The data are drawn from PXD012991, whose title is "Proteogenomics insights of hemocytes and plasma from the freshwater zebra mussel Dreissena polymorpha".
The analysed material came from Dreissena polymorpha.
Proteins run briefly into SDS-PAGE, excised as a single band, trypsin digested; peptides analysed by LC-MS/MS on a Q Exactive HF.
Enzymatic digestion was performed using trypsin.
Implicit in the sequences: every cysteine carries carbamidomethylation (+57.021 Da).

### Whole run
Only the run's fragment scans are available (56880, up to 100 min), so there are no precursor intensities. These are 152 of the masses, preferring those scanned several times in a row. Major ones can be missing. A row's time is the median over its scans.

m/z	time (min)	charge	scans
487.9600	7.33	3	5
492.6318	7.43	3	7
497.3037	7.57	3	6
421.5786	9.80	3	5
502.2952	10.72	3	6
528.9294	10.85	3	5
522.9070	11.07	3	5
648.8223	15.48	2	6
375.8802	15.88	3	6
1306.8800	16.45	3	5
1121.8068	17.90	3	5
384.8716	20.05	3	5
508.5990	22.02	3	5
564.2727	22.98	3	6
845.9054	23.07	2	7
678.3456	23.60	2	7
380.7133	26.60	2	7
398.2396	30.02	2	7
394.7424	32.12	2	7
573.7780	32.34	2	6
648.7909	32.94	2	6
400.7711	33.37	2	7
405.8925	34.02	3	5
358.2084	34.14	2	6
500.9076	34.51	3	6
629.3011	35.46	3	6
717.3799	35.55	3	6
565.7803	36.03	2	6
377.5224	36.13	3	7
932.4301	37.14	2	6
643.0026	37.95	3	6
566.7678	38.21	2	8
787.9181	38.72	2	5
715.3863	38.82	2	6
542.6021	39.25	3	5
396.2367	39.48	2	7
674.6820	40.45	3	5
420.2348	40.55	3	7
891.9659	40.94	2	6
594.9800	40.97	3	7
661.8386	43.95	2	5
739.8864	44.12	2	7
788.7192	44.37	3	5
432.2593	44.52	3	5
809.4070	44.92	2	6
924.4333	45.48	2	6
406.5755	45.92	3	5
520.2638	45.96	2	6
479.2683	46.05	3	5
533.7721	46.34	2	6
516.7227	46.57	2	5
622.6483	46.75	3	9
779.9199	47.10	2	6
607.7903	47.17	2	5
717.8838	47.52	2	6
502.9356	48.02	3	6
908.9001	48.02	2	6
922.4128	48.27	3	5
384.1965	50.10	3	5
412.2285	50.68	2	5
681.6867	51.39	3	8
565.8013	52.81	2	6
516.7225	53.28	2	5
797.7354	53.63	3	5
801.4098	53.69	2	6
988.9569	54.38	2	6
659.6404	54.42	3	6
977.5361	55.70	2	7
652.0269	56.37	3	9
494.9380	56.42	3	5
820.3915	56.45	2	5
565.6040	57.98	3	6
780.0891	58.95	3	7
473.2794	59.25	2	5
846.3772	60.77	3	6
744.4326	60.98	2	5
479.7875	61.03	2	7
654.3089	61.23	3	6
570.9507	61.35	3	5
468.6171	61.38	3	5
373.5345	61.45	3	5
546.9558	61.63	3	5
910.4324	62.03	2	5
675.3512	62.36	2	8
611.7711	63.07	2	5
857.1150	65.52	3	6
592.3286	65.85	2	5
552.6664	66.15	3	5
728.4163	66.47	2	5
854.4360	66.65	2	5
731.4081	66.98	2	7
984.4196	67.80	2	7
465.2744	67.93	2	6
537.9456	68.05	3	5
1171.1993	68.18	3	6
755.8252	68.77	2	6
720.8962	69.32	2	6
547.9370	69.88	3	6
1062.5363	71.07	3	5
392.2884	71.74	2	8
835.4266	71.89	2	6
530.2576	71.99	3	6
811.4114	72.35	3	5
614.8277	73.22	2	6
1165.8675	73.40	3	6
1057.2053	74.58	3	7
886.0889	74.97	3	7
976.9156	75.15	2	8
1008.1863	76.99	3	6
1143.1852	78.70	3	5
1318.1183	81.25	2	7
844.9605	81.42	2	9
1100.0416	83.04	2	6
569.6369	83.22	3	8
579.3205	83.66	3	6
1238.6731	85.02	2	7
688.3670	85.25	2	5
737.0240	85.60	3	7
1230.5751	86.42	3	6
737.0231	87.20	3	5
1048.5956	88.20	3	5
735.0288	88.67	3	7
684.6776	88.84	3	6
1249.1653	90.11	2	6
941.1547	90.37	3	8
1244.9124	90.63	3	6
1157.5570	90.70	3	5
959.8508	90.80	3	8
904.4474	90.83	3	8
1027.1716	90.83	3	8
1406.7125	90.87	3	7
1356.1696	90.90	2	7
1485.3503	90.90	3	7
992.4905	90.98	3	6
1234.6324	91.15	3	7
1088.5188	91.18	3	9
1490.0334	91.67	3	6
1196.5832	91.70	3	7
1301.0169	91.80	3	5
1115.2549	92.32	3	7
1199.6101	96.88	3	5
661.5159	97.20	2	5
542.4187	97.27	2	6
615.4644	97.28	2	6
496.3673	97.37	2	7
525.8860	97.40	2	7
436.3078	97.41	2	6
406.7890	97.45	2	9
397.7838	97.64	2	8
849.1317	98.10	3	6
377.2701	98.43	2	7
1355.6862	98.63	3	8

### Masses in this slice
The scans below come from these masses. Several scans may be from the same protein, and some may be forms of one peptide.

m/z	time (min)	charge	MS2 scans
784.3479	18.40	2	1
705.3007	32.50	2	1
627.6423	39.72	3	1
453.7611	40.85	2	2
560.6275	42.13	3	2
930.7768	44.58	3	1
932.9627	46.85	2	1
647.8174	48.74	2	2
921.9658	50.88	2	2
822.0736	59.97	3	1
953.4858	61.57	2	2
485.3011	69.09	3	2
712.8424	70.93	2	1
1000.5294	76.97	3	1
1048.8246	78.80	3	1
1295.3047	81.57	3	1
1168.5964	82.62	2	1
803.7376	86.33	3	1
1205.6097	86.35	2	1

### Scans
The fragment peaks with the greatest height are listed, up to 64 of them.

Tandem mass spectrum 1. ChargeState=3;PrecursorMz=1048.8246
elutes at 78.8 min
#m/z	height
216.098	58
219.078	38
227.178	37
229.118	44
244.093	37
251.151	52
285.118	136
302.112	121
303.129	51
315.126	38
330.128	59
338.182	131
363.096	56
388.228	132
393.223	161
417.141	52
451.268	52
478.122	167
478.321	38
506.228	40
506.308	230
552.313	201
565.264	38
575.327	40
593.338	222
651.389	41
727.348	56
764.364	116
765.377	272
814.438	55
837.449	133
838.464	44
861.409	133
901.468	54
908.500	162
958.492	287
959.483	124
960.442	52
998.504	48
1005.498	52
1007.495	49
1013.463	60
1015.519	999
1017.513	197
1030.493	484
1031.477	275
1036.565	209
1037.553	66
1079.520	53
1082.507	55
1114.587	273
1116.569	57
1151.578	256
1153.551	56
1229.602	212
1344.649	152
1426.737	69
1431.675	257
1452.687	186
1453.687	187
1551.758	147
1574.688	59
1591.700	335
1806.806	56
Top candidate: AALHISPFAQDWDVCSDDVGGSYVTLYR with an M+2 precursor, 99%
Peak labels: 1015.519 is y9, 1591.700 is y14, 958.492 is y8, 1114.587 is y10, 1431.675 is y13, 1151.578 is b11, 506.308 is b5, 593.338 is b6, 1229.602 is y11, 1036.565 is b10, 552.313 is y4, 1453.687 is b13+i, 1452.687 is b13, 478.122 is internal-CSDD, 908.500 is b9, 393.223 is b4, 1344.649 is y12, 1551.758 is b14, 837.449 is b8, 338.182 is y2, 302.112 is internal-DW, 330.128 is internal-DDV, 1574.688 is y14-NH3, 216.098 is internal-QD-CO, 363.096 is internal-CSD, 814.438 is y6, 901.468 is y7, 251.151 is internal-LH, 417.141 is internal-DWD, 451.268 is y3, 998.504 is y9-NH3, 651.389 is y5, 575.327 is b6-H2O, 244.093 is internal-QD

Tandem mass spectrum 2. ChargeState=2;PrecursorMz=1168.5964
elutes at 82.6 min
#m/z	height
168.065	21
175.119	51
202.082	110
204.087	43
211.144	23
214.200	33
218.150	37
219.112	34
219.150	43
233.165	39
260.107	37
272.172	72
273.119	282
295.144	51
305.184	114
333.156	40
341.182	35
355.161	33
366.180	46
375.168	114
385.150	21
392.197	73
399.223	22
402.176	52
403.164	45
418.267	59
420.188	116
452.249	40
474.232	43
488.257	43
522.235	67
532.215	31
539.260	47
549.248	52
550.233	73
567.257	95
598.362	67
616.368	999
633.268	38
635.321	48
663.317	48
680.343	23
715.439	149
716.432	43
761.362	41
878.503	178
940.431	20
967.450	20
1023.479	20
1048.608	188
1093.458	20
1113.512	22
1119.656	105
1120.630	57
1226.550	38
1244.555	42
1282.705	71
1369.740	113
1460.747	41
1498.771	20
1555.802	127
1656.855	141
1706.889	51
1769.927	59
Top candidate: SNAFFITGESYAGIYVPTLSAK, 99%
Peak labels: 616.368 is y6, 273.119 is b3, 1048.608 is y10, 878.503 is y8, 715.439 is y7, 1656.855 is y16, 1555.802 is y15, 420.188 is b4, 305.184 is y3, 1369.740 is y13, 202.082 is b2, 1119.656 is y11, 567.257 is b5, 392.197 is a4, 550.233 is b5-NH3, 1282.705 is y12, 598.362 is y6-H2O, 1769.927 is y17, 418.267 is y4, 402.176 is b4-H2O, 549.248 is b5-H2O, 295.144 is internal-FF, 663.317 is b6-NH3, 539.260 is a5, 366.180 is internal-AFF, 403.164 is b4-NH3, 333.156 is internal-NAF, 218.150 is y2, 219.112 is internal-AF, 680.343 is b6, 399.223 is internal-PTLS, 1498.771 is y14, 967.450 is b9

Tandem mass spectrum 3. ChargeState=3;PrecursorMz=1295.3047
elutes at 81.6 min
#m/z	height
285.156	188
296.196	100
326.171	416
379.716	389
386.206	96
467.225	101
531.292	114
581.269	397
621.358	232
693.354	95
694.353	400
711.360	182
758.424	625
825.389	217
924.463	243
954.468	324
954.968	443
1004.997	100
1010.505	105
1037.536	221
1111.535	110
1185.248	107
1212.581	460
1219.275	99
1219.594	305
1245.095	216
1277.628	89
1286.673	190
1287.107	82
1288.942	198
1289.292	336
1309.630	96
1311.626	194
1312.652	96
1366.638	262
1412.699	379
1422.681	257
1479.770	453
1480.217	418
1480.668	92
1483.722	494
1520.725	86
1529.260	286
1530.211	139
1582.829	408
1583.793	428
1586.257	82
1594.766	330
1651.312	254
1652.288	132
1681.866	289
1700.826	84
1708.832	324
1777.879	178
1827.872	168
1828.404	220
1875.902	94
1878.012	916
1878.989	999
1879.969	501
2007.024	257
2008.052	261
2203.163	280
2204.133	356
Top candidate: NITHDLMVLLNESHQ[Deamidated]EVPSWLESTAYDARPTASR with an M+2 precursor, 80%; or NITHDLMVLLN[Deamidated]ESHQEVPSWLESTAYDARPTASR with an M+2 precursor, 10%
Peak labels for the leading candidate: 758.424 is y7, 954.968 is y17²⁺+i, 326.171 is internal-EVP, 694.353 is b6, 581.269 is b5, 379.716 is y7²⁺, 1594.766 is y28²⁺, 1708.832 is y30²⁺, 954.468 is y17²⁺, 1529.260 is y27²⁺, 1366.638 is y24²⁺, 2007.024 is y18, 1651.312 is y29²⁺, 924.463 is b8, 1037.536 is b9, 825.389 is b7, 1245.095 is y22²⁺, 1288.942 is precursor-NH3³⁺, 1827.872 is y32²⁺, 531.292 is y5, 1185.248 is y31³⁺, 467.225 is internal-ITHD, 1309.630 is y23²⁺, 1875.902 is b16, 1277.628 is y12-H2O, 1520.725 is y14-NH3, 1586.257 is y28-NH3²⁺

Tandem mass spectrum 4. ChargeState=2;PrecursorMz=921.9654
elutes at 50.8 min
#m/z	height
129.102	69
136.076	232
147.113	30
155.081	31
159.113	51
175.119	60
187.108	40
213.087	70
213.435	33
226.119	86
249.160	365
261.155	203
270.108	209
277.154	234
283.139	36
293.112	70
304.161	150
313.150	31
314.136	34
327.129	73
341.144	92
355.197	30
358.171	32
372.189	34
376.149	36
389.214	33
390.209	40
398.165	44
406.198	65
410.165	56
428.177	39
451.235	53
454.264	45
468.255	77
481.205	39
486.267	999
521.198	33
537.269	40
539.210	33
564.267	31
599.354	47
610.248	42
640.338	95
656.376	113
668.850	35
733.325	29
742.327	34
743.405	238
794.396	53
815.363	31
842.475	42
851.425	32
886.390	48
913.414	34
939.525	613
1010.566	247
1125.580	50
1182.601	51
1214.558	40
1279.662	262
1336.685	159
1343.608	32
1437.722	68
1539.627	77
Top candidate: LYETGPGDAPVSGLPQGGK, 99%
Peak labels: 486.267 is y5, 939.525 is y10, 249.160 is a2, 1279.662 is y14, 1010.566 is y11, 743.405 is y8, 277.154 is b2, 136.076 is imm. Y, 270.108 is internal-PGD, 261.155 is y3, 1336.685 is y15, 656.376 is y7, 640.338 is y14²⁺, 341.144 is internal-PGDA, 226.119 is internal-PQ, 327.129 is internal-GPGD, 293.112 is internal-YE, 129.102 is y1-H2O, 1437.722 is y16, 406.198 is b3, 1182.601 is y13, 1125.580 is y12, 886.390 is b9-H2O, 599.354 is y6, 454.264 is internal-PVSGL, 842.475 is y9, 537.269 is internal-PGDAPV, 187.108 is y2-NH3, 283.139 is internal-PQG, 668.850 is y15²⁺, 372.189 is y4-NH3, 389.214 is y4, 313.150 is internal-TGPG, 155.081 is internal-GP, 815.363 is b8-H2O, 564.267 is b5, 355.197 is internal-APVS, 147.113 is y1

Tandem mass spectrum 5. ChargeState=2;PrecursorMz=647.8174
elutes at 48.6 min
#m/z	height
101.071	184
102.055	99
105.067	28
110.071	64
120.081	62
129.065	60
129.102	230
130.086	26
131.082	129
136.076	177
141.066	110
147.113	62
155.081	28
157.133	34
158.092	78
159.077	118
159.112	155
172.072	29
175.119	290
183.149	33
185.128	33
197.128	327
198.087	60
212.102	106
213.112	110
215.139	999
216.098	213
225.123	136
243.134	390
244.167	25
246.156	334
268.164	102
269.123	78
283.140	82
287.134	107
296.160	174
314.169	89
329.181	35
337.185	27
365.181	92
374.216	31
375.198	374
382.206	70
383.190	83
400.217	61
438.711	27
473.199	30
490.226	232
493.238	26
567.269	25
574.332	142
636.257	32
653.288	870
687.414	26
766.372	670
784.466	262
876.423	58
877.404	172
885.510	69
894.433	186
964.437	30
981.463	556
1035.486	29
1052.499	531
Top candidate: ELASQIYDEAR, 99%
Peak labels: 215.139 is a2, 653.288 is y5, 766.372 is y6, 981.463 is y8, 1052.499 is y9, 243.134 is b2, 375.198 is y3, 246.156 is y2, 175.119 is y1, 490.226 is y4, 216.098 is internal-SQ, 894.433 is y7, 101.071 is imm. Q, 136.076 is imm. Y, 296.160 is b3-H2O, 877.404 is y7-NH3, 225.123 is b2-H2O, 131.082 is internal-AS-CO, 159.077 is internal-AS, 141.066 is internal-AS-H2O, 287.134 is internal-ASQ, 102.055 is a1, 314.169 is b3, 383.190 is b4-H2O, 158.092 is y1-NH3, 269.123 is internal-ASQ-H2O, 400.217 is internal-LASQ, 198.087 is internal-SQ-H2O, 876.423 is y7-H2O, 329.181 is internal-SQI, 157.133 is internal-LA-CO, 185.128 is internal-LA, 636.257 is y5-NH3, 473.199 is y4-NH3, 964.437 is y8-NH3, 438.711 is y7-H2O²⁺

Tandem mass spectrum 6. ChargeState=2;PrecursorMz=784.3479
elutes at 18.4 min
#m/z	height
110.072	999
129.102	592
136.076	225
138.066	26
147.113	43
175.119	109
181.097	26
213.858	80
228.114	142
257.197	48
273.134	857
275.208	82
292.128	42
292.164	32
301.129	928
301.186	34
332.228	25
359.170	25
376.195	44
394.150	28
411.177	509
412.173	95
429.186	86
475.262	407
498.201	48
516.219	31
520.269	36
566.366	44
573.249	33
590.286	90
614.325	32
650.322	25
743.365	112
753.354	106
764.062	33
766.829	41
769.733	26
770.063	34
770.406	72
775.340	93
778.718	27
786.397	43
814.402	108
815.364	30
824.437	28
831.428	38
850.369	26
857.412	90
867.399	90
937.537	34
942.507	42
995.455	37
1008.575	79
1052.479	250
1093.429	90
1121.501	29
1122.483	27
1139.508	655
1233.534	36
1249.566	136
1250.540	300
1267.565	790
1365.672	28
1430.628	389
Top candidate: HYQSGQNYDVNSR, 99%
Peak labels: 110.072 is imm. H, 301.129 is b2, 273.134 is a2, 1267.565 is y11, 1139.508 is y10, 411.177 is b3-H2O, 475.262 is y4, 1430.628 is y12, 1250.540 is y11-NH3, 1052.479 is y9, 136.076 is imm. Y, 1249.566 is y11-H2O, 175.119 is y1, 753.354 is y6, 775.340 is precursor-H2O²⁺, 1093.429 is b9, 590.286 is y5, 867.399 is y7, 429.186 is b3, 376.195 is y3, 292.128 is internal-YQ, 995.455 is y8, 573.249 is b5, 516.219 is b4, 1121.501 is y10-H2O, 1122.483 is y10-NH3, 850.369 is y7-NH3, 359.170 is y3-NH3

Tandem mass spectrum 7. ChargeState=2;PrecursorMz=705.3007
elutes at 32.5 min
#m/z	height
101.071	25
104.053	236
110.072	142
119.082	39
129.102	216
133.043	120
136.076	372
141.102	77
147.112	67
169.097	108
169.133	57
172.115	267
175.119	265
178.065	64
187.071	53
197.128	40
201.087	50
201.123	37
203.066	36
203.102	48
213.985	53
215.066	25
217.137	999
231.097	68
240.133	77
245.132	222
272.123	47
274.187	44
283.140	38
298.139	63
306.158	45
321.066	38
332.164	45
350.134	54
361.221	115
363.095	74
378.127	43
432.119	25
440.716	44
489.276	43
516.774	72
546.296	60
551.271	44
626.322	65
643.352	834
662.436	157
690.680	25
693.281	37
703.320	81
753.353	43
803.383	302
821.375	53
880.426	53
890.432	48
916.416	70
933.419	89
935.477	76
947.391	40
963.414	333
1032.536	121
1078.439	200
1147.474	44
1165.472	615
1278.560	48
Top candidate: MLSDCCPGQSVR, 99%
Peak labels: 217.137 is a2, 643.352 is y6, 1165.472 is y10, 963.414 is y8, 803.383 is y7, 175.119 is y1, 104.053 is imm. M, 245.132 is b2, 1078.439 is y9, 133.043 is imm. C(cam), 361.221 is y3, 363.095 is internal-SDC, 626.322 is y6-NH3, 546.296 is y5, 1278.560 is y11, 332.164 is b3, 274.187 is y2, 489.276 is y4, 283.140 is internal-PGQ, 321.066 is internal-CC, 201.123 is internal-LS, 203.066 is internal-SD, 101.071 is imm. Q

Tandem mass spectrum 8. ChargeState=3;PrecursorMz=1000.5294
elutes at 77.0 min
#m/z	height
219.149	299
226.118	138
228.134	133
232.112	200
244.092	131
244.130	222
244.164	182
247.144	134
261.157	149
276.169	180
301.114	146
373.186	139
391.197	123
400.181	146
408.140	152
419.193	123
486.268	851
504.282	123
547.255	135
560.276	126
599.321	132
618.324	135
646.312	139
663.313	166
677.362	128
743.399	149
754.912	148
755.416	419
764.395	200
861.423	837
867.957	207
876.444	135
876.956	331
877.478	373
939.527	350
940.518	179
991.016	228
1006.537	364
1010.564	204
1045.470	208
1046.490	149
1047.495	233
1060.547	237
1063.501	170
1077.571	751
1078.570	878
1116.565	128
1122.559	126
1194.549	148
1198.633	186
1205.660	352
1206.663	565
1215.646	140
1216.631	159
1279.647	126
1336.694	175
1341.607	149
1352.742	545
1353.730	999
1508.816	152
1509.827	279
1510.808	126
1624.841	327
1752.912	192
Top candidate: TAAFLVPTLNKLYETGPGDAPVSGLPQGGK with an M+1 precursor, 60%; or TAAFLVPTLN[Deamidated]KLYETGPGDAPVSGLPQGGK, 30%
Peak labels for the leading candidate: 486.268 is y5, 939.527 is y10, 244.130 is b3, 1010.564 is y11, 1198.633 is y24²⁺, 1336.694 is y15, 743.399 is y8, 261.157 is y3, 373.186 is b4-H2O, 226.118 is b3-H2O, 504.282 is b5, 391.197 is b4

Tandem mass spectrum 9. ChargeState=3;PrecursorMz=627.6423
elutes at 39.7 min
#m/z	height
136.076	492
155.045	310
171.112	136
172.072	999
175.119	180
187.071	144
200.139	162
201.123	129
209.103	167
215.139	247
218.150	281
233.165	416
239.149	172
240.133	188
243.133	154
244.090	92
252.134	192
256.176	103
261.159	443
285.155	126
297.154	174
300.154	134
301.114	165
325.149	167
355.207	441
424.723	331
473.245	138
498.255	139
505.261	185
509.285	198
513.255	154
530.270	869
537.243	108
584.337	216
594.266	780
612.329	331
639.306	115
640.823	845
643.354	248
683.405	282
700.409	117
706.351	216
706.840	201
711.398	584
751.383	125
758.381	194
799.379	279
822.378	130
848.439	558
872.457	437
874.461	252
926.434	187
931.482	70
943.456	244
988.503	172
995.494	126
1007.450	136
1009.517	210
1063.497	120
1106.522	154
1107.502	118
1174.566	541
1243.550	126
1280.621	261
Top candidate: VRPCVVYGGADIGSQM[Oxidation]R, 99%
Peak labels: 530.270 is b10²⁺, 594.266 is y5, 711.398 is b6, 1174.566 is b11, 136.076 is imm. Y, 612.329 is b5, 683.405 is a6, 874.461 is b7, 643.354 is y6-CH4SO, 943.456 is y10-CH4SO, 584.337 is a5, 758.381 is y7-CH4SO, 175.119 is y1, 239.149 is b2-NH3, 988.503 is b9, 301.114 is internal-GGAD, 1106.522 is y11-CH4SO, 513.255 is b4, 473.245 is y4-CH4SO, 1007.450 is y10, 300.154 is internal-ADI, 822.378 is y7, 537.243 is y4, 256.176 is b2, 244.090 is internal-GAD, 931.482 is b8
Apparently also in the isolation window: GNLGEMPSSHGDVFVHAK (3+, m/z 627.97): 172.072 is b2, 218.150 is y2, 285.155 is b3, 355.207 is y3, 700.409 is y6, 872.457 is y8, 1009.517 is y9

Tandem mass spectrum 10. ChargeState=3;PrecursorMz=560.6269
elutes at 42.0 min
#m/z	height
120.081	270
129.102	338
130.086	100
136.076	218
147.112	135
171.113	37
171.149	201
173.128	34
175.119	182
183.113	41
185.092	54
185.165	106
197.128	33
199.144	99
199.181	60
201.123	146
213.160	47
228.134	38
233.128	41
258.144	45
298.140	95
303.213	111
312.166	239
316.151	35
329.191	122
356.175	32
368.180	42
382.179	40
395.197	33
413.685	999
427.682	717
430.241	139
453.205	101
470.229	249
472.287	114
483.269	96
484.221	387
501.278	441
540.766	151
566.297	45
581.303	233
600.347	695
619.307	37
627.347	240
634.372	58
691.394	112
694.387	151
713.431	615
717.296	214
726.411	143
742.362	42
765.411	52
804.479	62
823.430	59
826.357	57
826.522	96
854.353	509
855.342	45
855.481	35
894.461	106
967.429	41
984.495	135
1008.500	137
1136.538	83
Top candidate: DLDRGCHLLVATPGR, 99%
Peak labels: 427.682 is b7²⁺, 600.347 is y6, 713.431 is y7, 854.353 is b7, 501.278 is y5, 484.221 is b8²⁺, 312.166 is y3-NH3, 581.303 is b10-H2O²⁺, 717.296 is b6, 175.119 is y1, 540.766 is b9²⁺, 201.123 is a2, 430.241 is y4, 329.191 is y3, 185.165 is internal-LV-CO, 826.522 is y8, 483.269 is y5-H2O, 826.357 is a7, 213.160 is internal-LV, 967.429 is b8, 171.113 is internal-VA, 316.151 is a3

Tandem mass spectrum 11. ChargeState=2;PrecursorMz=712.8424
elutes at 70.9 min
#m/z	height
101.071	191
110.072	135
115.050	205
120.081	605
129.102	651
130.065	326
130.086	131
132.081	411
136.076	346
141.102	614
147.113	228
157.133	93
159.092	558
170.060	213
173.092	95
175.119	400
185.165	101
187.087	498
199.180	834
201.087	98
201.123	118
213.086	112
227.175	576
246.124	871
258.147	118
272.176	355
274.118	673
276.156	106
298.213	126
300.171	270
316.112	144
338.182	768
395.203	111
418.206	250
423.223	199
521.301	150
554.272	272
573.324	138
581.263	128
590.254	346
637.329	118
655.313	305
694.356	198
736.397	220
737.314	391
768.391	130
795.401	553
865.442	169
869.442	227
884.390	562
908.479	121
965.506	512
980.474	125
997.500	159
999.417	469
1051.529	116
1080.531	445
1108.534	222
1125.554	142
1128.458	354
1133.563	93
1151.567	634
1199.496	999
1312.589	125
Top candidate: SWADGLTLQDYR, 99%
Peak labels: 246.124 is a2, 338.182 is y2, 274.118 is b2, 1151.567 is y10, 159.092 is imm. W, 795.401 is y6, 965.506 is y8, 1080.531 is y9, 175.119 is y1, 136.076 is imm. Y, 694.356 is y5, 101.071 is imm. Q, 581.263 is y4, 908.479 is y7, 1133.563 is y10-H2O
Apparently also in the isolation window: IWQQTITMFEK (2+, m/z 712.87): 147.113 is y1, 276.156 is y2, 300.171 is b2, 423.223 is y3, 655.313 is y5, 768.391 is y6, 869.442 is y7, 997.500 is y8, 1125.554 is y9

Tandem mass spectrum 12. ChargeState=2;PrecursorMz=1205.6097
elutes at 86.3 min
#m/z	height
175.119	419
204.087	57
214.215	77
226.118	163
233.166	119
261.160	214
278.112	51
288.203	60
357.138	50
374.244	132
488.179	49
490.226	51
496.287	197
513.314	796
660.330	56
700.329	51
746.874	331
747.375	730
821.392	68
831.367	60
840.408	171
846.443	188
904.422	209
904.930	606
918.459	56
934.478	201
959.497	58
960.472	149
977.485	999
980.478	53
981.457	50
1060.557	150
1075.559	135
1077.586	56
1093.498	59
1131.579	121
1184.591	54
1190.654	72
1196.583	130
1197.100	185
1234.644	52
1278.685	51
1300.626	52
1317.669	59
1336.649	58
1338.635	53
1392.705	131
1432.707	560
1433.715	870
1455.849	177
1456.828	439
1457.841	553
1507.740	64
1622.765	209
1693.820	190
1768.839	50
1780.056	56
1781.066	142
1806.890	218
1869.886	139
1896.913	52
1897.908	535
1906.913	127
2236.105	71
Top candidate: FLILDEADRMLDMGFEPQIR with an M+1 precursor, 99%
Peak labels: 977.485 is y8, 1433.715 is b12+i, 513.314 is y4, 747.375 is y12²⁺+i, 904.930 is y15²⁺+i, 1432.707 is b12, 1897.908 is b16+i, 175.119 is y1, 746.874 is y12²⁺, 261.160 is b2, 904.422 is y15²⁺, 496.287 is y4-NH3, 846.443 is y7, 960.472 is y8-NH3, 374.244 is b3, 1196.583 is precursor-NH3²⁺, 1131.579 is y19²⁺, 233.166 is a2, 288.203 is y2, 1317.669 is b11, 1336.649 is y11, 1896.913 is b16

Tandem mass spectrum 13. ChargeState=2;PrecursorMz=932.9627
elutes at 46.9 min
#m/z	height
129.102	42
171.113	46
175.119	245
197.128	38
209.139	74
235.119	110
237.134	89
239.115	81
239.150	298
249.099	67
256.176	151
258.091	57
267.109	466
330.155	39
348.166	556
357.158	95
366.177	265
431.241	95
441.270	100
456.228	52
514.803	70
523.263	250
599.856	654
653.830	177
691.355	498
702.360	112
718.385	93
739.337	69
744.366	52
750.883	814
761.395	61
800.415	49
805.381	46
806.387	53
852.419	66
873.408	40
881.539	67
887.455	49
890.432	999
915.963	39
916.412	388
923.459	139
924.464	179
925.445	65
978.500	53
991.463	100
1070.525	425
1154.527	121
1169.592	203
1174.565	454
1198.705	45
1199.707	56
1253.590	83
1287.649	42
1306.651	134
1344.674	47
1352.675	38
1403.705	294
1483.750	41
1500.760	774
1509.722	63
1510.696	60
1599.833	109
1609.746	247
Relative to scan 9, this peptide measures about 15.99 Da lighter. The peaks in common include that scan's b2, b11 and y1. Shifted by that mass: that scan's y7 to 806.387, y10 to 991.463.
Top candidate: VRPCVVYGGADIGSQMR, 99%
Peak labels: 691.355 is y6, 1174.565 is b11, 239.150 is b2-NH3, 1609.746 is y15, 175.119 is y1, 256.176 is b2, 1154.527 is y11, 991.463 is y10, 357.158 is internal-PCV, 1253.590 is y12, 806.387 is y7, 456.228 is internal-PCVV, 1344.674 is b13, 805.381 is y15²⁺, 1287.649 is b12, 1352.675 is y13
Apparently also in the isolation window: HEVPPHVFAITDNAYR (2+, m/z 933.47): 267.109 is b2, 366.177 is b3, 523.263 is y4, 739.337 is y6, 852.419 is y7, 923.459 is y8, 1070.525 is y9, 1169.592 is y10, 1306.651 is y11, 1403.705 is y12, 1500.760 is y13, 1599.833 is y14

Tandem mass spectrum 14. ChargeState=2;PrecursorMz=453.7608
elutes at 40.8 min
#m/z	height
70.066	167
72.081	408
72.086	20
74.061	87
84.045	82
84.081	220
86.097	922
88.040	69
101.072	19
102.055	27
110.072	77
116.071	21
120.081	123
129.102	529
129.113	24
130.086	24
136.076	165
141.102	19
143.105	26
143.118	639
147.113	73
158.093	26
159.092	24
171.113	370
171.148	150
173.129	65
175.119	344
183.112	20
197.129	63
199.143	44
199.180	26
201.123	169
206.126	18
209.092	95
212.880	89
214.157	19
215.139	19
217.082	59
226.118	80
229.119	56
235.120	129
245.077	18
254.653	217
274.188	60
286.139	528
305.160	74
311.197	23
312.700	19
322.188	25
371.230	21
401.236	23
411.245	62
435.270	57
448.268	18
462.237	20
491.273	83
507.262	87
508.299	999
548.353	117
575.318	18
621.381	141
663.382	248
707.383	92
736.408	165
Top candidate: GLDIPHVR, 99%
Peak labels: 508.299 is y4, 86.097 is imm. L/I, 143.118 is a2, 286.139 is b3, 72.081 is imm. V, 171.113 is b2, 175.119 is y1, 254.653 is y4²⁺, 201.123 is internal-LD-CO, 70.066 is imm. P, 736.408 is y6, 621.381 is y5, 235.120 is internal-PH, 491.273 is y4-NH3, 110.072 is imm. H, 88.040 is imm. D, 411.245 is y3, 274.188 is y2, 229.119 is internal-LD, 158.093 is y1-NH3, 129.113 is imm. R, 311.197 is y5²⁺

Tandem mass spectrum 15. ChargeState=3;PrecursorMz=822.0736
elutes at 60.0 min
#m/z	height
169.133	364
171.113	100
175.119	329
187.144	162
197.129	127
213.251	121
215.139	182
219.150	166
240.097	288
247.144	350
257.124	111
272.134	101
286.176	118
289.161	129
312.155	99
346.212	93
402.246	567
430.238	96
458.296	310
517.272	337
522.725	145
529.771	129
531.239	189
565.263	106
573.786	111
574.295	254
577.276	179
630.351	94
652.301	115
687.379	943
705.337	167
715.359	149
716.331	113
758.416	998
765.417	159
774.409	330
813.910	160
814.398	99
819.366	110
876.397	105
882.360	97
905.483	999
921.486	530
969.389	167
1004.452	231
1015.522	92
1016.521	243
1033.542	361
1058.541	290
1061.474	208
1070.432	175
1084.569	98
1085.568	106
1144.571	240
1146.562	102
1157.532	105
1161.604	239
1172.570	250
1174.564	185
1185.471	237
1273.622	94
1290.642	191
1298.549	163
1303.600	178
Top candidate: PVDQHQNGQGLEQQFAGLDINR, 99%
Peak labels: 905.483 is y8, 758.416 is y7, 687.379 is y6, 402.246 is y3, 169.133 is a2, 1033.542 is y9, 517.272 is y4, 175.119 is y1, 1016.521 is y9-NH3, 1144.571 is y10-NH3, 1161.604 is y10, 1004.452 is b9, 1061.474 is b10, 1290.642 is y11, 531.239 is b10²⁺, 1174.564 is b11, 577.276 is b5, 1303.600 is b12, 705.337 is b6, 522.725 is b10-NH3²⁺, 289.161 is y2, 197.129 is b2, 652.301 is b12²⁺, 716.331 is b13²⁺, 257.124 is internal-QQ, 819.366 is b7, 876.397 is b8, 1157.532 is b11-NH3, 1146.562 is a11, 272.134 is y2-NH3, 171.113 is internal-GL, 312.155 is b3, 1273.622 is y11-NH3, 630.351 is y5, 1015.522 is y9-H2O

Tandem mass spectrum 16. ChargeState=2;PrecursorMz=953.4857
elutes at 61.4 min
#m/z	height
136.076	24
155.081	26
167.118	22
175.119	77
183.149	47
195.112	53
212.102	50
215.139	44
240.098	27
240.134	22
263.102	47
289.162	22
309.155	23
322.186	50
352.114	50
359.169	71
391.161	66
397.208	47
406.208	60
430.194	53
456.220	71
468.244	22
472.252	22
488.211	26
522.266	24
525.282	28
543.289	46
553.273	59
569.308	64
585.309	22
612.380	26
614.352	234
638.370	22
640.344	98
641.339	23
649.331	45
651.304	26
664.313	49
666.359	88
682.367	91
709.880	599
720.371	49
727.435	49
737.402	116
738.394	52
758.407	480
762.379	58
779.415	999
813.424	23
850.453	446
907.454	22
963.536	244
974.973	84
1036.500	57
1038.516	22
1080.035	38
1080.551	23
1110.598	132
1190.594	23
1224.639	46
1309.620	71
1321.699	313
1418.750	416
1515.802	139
Top candidate: FDQPPPNFIAPPPQAGGR, 99%
Peak labels: 779.415 is y8, 709.880 is y14²⁺, 758.407 is y15²⁺, 850.453 is y9, 1418.750 is y14, 1321.699 is y13, 963.536 is y10, 1515.802 is y15, 1110.598 is y11, 640.344 is internal-PPNFIA, 682.367 is y7, 666.359 is internal-PPPNFI, 175.119 is y1, 456.220 is internal-PPNF, 359.169 is internal-PNF, 391.161 is b3, 569.308 is internal-PPNFI, 406.208 is internal-PPPN, 553.273 is internal-PPPNF, 195.112 is internal-PP, 212.102 is internal-PN, 664.313 is b6-H2O, 263.102 is b2, 1224.639 is y12, 543.289 is internal-PNFIA, 488.211 is b4, 309.155 is internal-PPN, 472.252 is internal-PNFI, 167.118 is internal-PP-CO, 289.162 is y3, 585.309 is y6

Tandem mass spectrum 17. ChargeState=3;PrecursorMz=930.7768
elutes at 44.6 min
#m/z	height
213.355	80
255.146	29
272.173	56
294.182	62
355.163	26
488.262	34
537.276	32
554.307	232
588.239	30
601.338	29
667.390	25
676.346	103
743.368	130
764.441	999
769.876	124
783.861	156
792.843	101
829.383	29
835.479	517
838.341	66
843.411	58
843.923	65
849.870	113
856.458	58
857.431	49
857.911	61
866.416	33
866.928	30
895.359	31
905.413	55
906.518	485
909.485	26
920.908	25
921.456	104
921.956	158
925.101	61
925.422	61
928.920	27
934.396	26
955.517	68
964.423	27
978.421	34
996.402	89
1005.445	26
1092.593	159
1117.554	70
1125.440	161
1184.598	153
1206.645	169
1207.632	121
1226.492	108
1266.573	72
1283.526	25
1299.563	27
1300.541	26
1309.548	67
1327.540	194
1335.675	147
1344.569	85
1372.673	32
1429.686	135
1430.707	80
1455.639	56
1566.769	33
Top candidate: SDNDRYSGTETTKENWAAPLPANPR, 99%
Peak labels: 764.441 is y7, 835.479 is y8, 906.518 is y9, 554.307 is y5, 1327.540 is b12, 1206.645 is y11, 1125.440 is b10, 1092.593 is y10, 1335.675 is y12, 849.870 is b15²⁺, 1226.492 is b11, 792.843 is b14²⁺, 996.402 is b9, 838.341 is b7, 925.101 is precursor-NH3³⁺, 272.173 is y2, 1455.639 is b13, 978.421 is b17²⁺, 537.276 is y5-NH3, 895.359 is b8, 588.239 is b5, 255.146 is y2-NH3, 934.396 is b16-NH3²⁺, 667.390 is y6

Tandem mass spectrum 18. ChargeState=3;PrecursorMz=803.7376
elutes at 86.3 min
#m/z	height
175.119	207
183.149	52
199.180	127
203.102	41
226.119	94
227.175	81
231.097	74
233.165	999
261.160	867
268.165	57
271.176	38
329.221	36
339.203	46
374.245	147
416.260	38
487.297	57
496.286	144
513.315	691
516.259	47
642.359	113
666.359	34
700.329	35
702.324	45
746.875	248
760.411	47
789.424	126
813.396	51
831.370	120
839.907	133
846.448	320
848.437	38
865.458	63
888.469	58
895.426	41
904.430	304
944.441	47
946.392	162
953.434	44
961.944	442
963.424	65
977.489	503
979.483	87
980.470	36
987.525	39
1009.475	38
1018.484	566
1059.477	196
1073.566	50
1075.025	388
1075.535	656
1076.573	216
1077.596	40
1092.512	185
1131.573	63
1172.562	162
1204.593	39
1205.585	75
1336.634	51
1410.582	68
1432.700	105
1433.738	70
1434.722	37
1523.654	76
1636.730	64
Top candidate: FLILDEADRMLDMGFEPQIR, 99%
Peak labels: 233.165 is a2, 261.160 is b2, 513.315 is y4, 1075.535 is y18²⁺+i, 1018.484 is y17²⁺, 977.489 is y8, 961.944 is y16²⁺, 1075.025 is y18²⁺, 846.448 is y7, 904.430 is y15²⁺, 746.875 is y12²⁺, 175.119 is y1, 1092.512 is y9, 374.245 is b3, 496.286 is y4-NH3, 839.907 is y14²⁺, 199.180 is internal-LI-CO, 789.424 is y6, 642.359 is y5, 1432.700 is b12, 226.119 is internal-PQ, 227.175 is internal-LI, 1131.573 is y19²⁺, 1336.634 is y11, 1073.566 is b9, 516.259 is internal-DRML, 339.203 is internal-PQI, 953.434 is y16-NH3²⁺, 895.426 is y15-H2O²⁺, 1204.593 is b10, 271.176 is y2-NH3, 416.260 is y3, 1009.475 is y17-H2O²⁺

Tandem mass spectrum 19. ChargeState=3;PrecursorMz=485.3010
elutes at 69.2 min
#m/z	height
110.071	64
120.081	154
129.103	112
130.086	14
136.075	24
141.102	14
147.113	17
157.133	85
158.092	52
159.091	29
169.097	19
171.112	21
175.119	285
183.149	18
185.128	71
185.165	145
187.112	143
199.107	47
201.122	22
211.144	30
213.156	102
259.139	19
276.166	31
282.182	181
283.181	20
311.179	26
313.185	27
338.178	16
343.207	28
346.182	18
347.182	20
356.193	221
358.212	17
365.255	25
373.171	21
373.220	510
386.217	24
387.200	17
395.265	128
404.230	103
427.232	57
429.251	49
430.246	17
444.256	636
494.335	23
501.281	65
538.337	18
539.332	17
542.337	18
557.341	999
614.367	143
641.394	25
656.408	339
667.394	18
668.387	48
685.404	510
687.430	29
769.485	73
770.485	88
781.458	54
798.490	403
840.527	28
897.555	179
Top candidate: KQFPLALVLAPTR, 99%
Peak labels: 557.341 is y5, 444.256 is y4, 373.220 is y3, 685.404 is b6, 798.490 is b7, 656.408 is y6, 175.119 is y1, 356.193 is y3-NH3, 282.182 is internal-PLA, 897.555 is b8, 120.081 is b2-H2O²⁺, 187.112 is y3²⁺, 614.367 is b5, 395.265 is internal-PLAL, 404.230 is b3, 157.133 is internal-LA-CO, 769.485 is y7, 185.128 is internal-LA, 501.281 is b4, 427.232 is y4-NH3, 781.458 is b7-NH3, 158.092 is y1-NH3, 429.251 is internal-FPLA, 199.107 is internal-PT, 276.166 is y2, 211.144 is internal-PL, 840.527 is y8, 343.207 is b6²⁺, 386.217 is b3-H2O, 494.335 is internal-PLALV, 171.112 is internal-PT-CO, 259.139 is y2-NH3, 169.097 is internal-AP, 183.149 is internal-PL-CO, 667.394 is b6-H2O, 358.212 is internal-FPL, 539.332 is y5-H2O, 387.200 is b3-NH3, 141.102 is internal-AP-CO

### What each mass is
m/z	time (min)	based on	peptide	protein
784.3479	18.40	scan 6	HYQSGQNYDVNSR	RNA helicase (A0A9D4JDD9)
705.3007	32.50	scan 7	MLSDCCPGQSVR	Carboxypeptidase (A0A9D4E979)
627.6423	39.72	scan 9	VRPCVVYGGADIGSQM[Oxidation]R	RNA helicase (A0A9D4JDD9)
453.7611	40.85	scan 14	GLDIPHVR	RNA helicase (A0A9D4JDD9)
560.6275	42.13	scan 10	DLDRGCHLLVATPGR	RNA helicase (A0A9D4JDD9)
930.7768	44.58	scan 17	SDNDRYSGTETTKENWAAPLPANPR	RNA helicase (A0A9D4JDD9)
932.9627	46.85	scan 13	VRPCVVYGGADIGSQMR	RNA helicase (A0A9D4JDD9)
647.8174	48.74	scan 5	ELASQIYDEAR	RNA helicase (A0A9D4JDD9)
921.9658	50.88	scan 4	LYETGPGDAPVSGLPQGGK	RNA helicase (A0A9D4JDD9)
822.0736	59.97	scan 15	PVDQHQNGQGLEQQFAGLDINR	RNA helicase (A0A9D4JDD9)
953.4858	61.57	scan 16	FDQPPPNFIAPPPQAGGR	RNA helicase (A0A9D4JDD9)
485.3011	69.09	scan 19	KQFPLALVLAPTR	RNA helicase (A0A9D4JDD9)
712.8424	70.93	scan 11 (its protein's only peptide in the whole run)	SWADGLTLQDYR	26S proteasome regulatory subunit RPN11 C-terminal domain-containing protein (A0A9D4BXN5) (rests on one peptide)
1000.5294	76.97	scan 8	TAAFLVPTLNKLYETGPGDAPVSGLPQGGK with an M+1 precursor (uncertain)	RNA helicase (A0A9D4JDD9)
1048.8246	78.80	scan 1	AALHISPFAQDWDVCSDDVGGSYVTLYR with an M+2 precursor	Carboxypeptidase (A0A9D4E979)
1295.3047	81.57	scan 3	NITHDLMVLLNESHQ[Deamidated]EVPSWLESTAYDARPTASR with an M+2 precursor (uncertain)	RNA helicase (A0A9D4JDD9)
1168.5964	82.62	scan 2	SNAFFITGESYAGIYVPTLSAK	Carboxypeptidase (A0A9D4E979)
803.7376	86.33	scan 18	FLILDEADRMLDMGFEPQIR	RNA helicase (A0A9D4JDD9)
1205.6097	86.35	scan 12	FLILDEADRMLDMGFEPQIR with an M+1 precursor	RNA helicase (A0A9D4JDD9)

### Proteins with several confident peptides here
- Scans 1, 2 and 7: 3 peptides of Carboxypeptidase (DPMN_175948, A0A9D4E979). These scans cover residues 174-195, 241-252 and 361-388 of its 489 residues.
- Scans 3, 4, 5, 6, 8, 9, 10, 12, 13, 14, 15, 16, 17, 18 and 19: 13 peptides of RNA helicase (DPMN_135998, A0A9D4JDD9). These scans cover residues 2-23, 185-202, 217-229, 234-258, 344-373, 378-401, 409-440, 457-476, 630-637 and 677-710 of its 784 residues.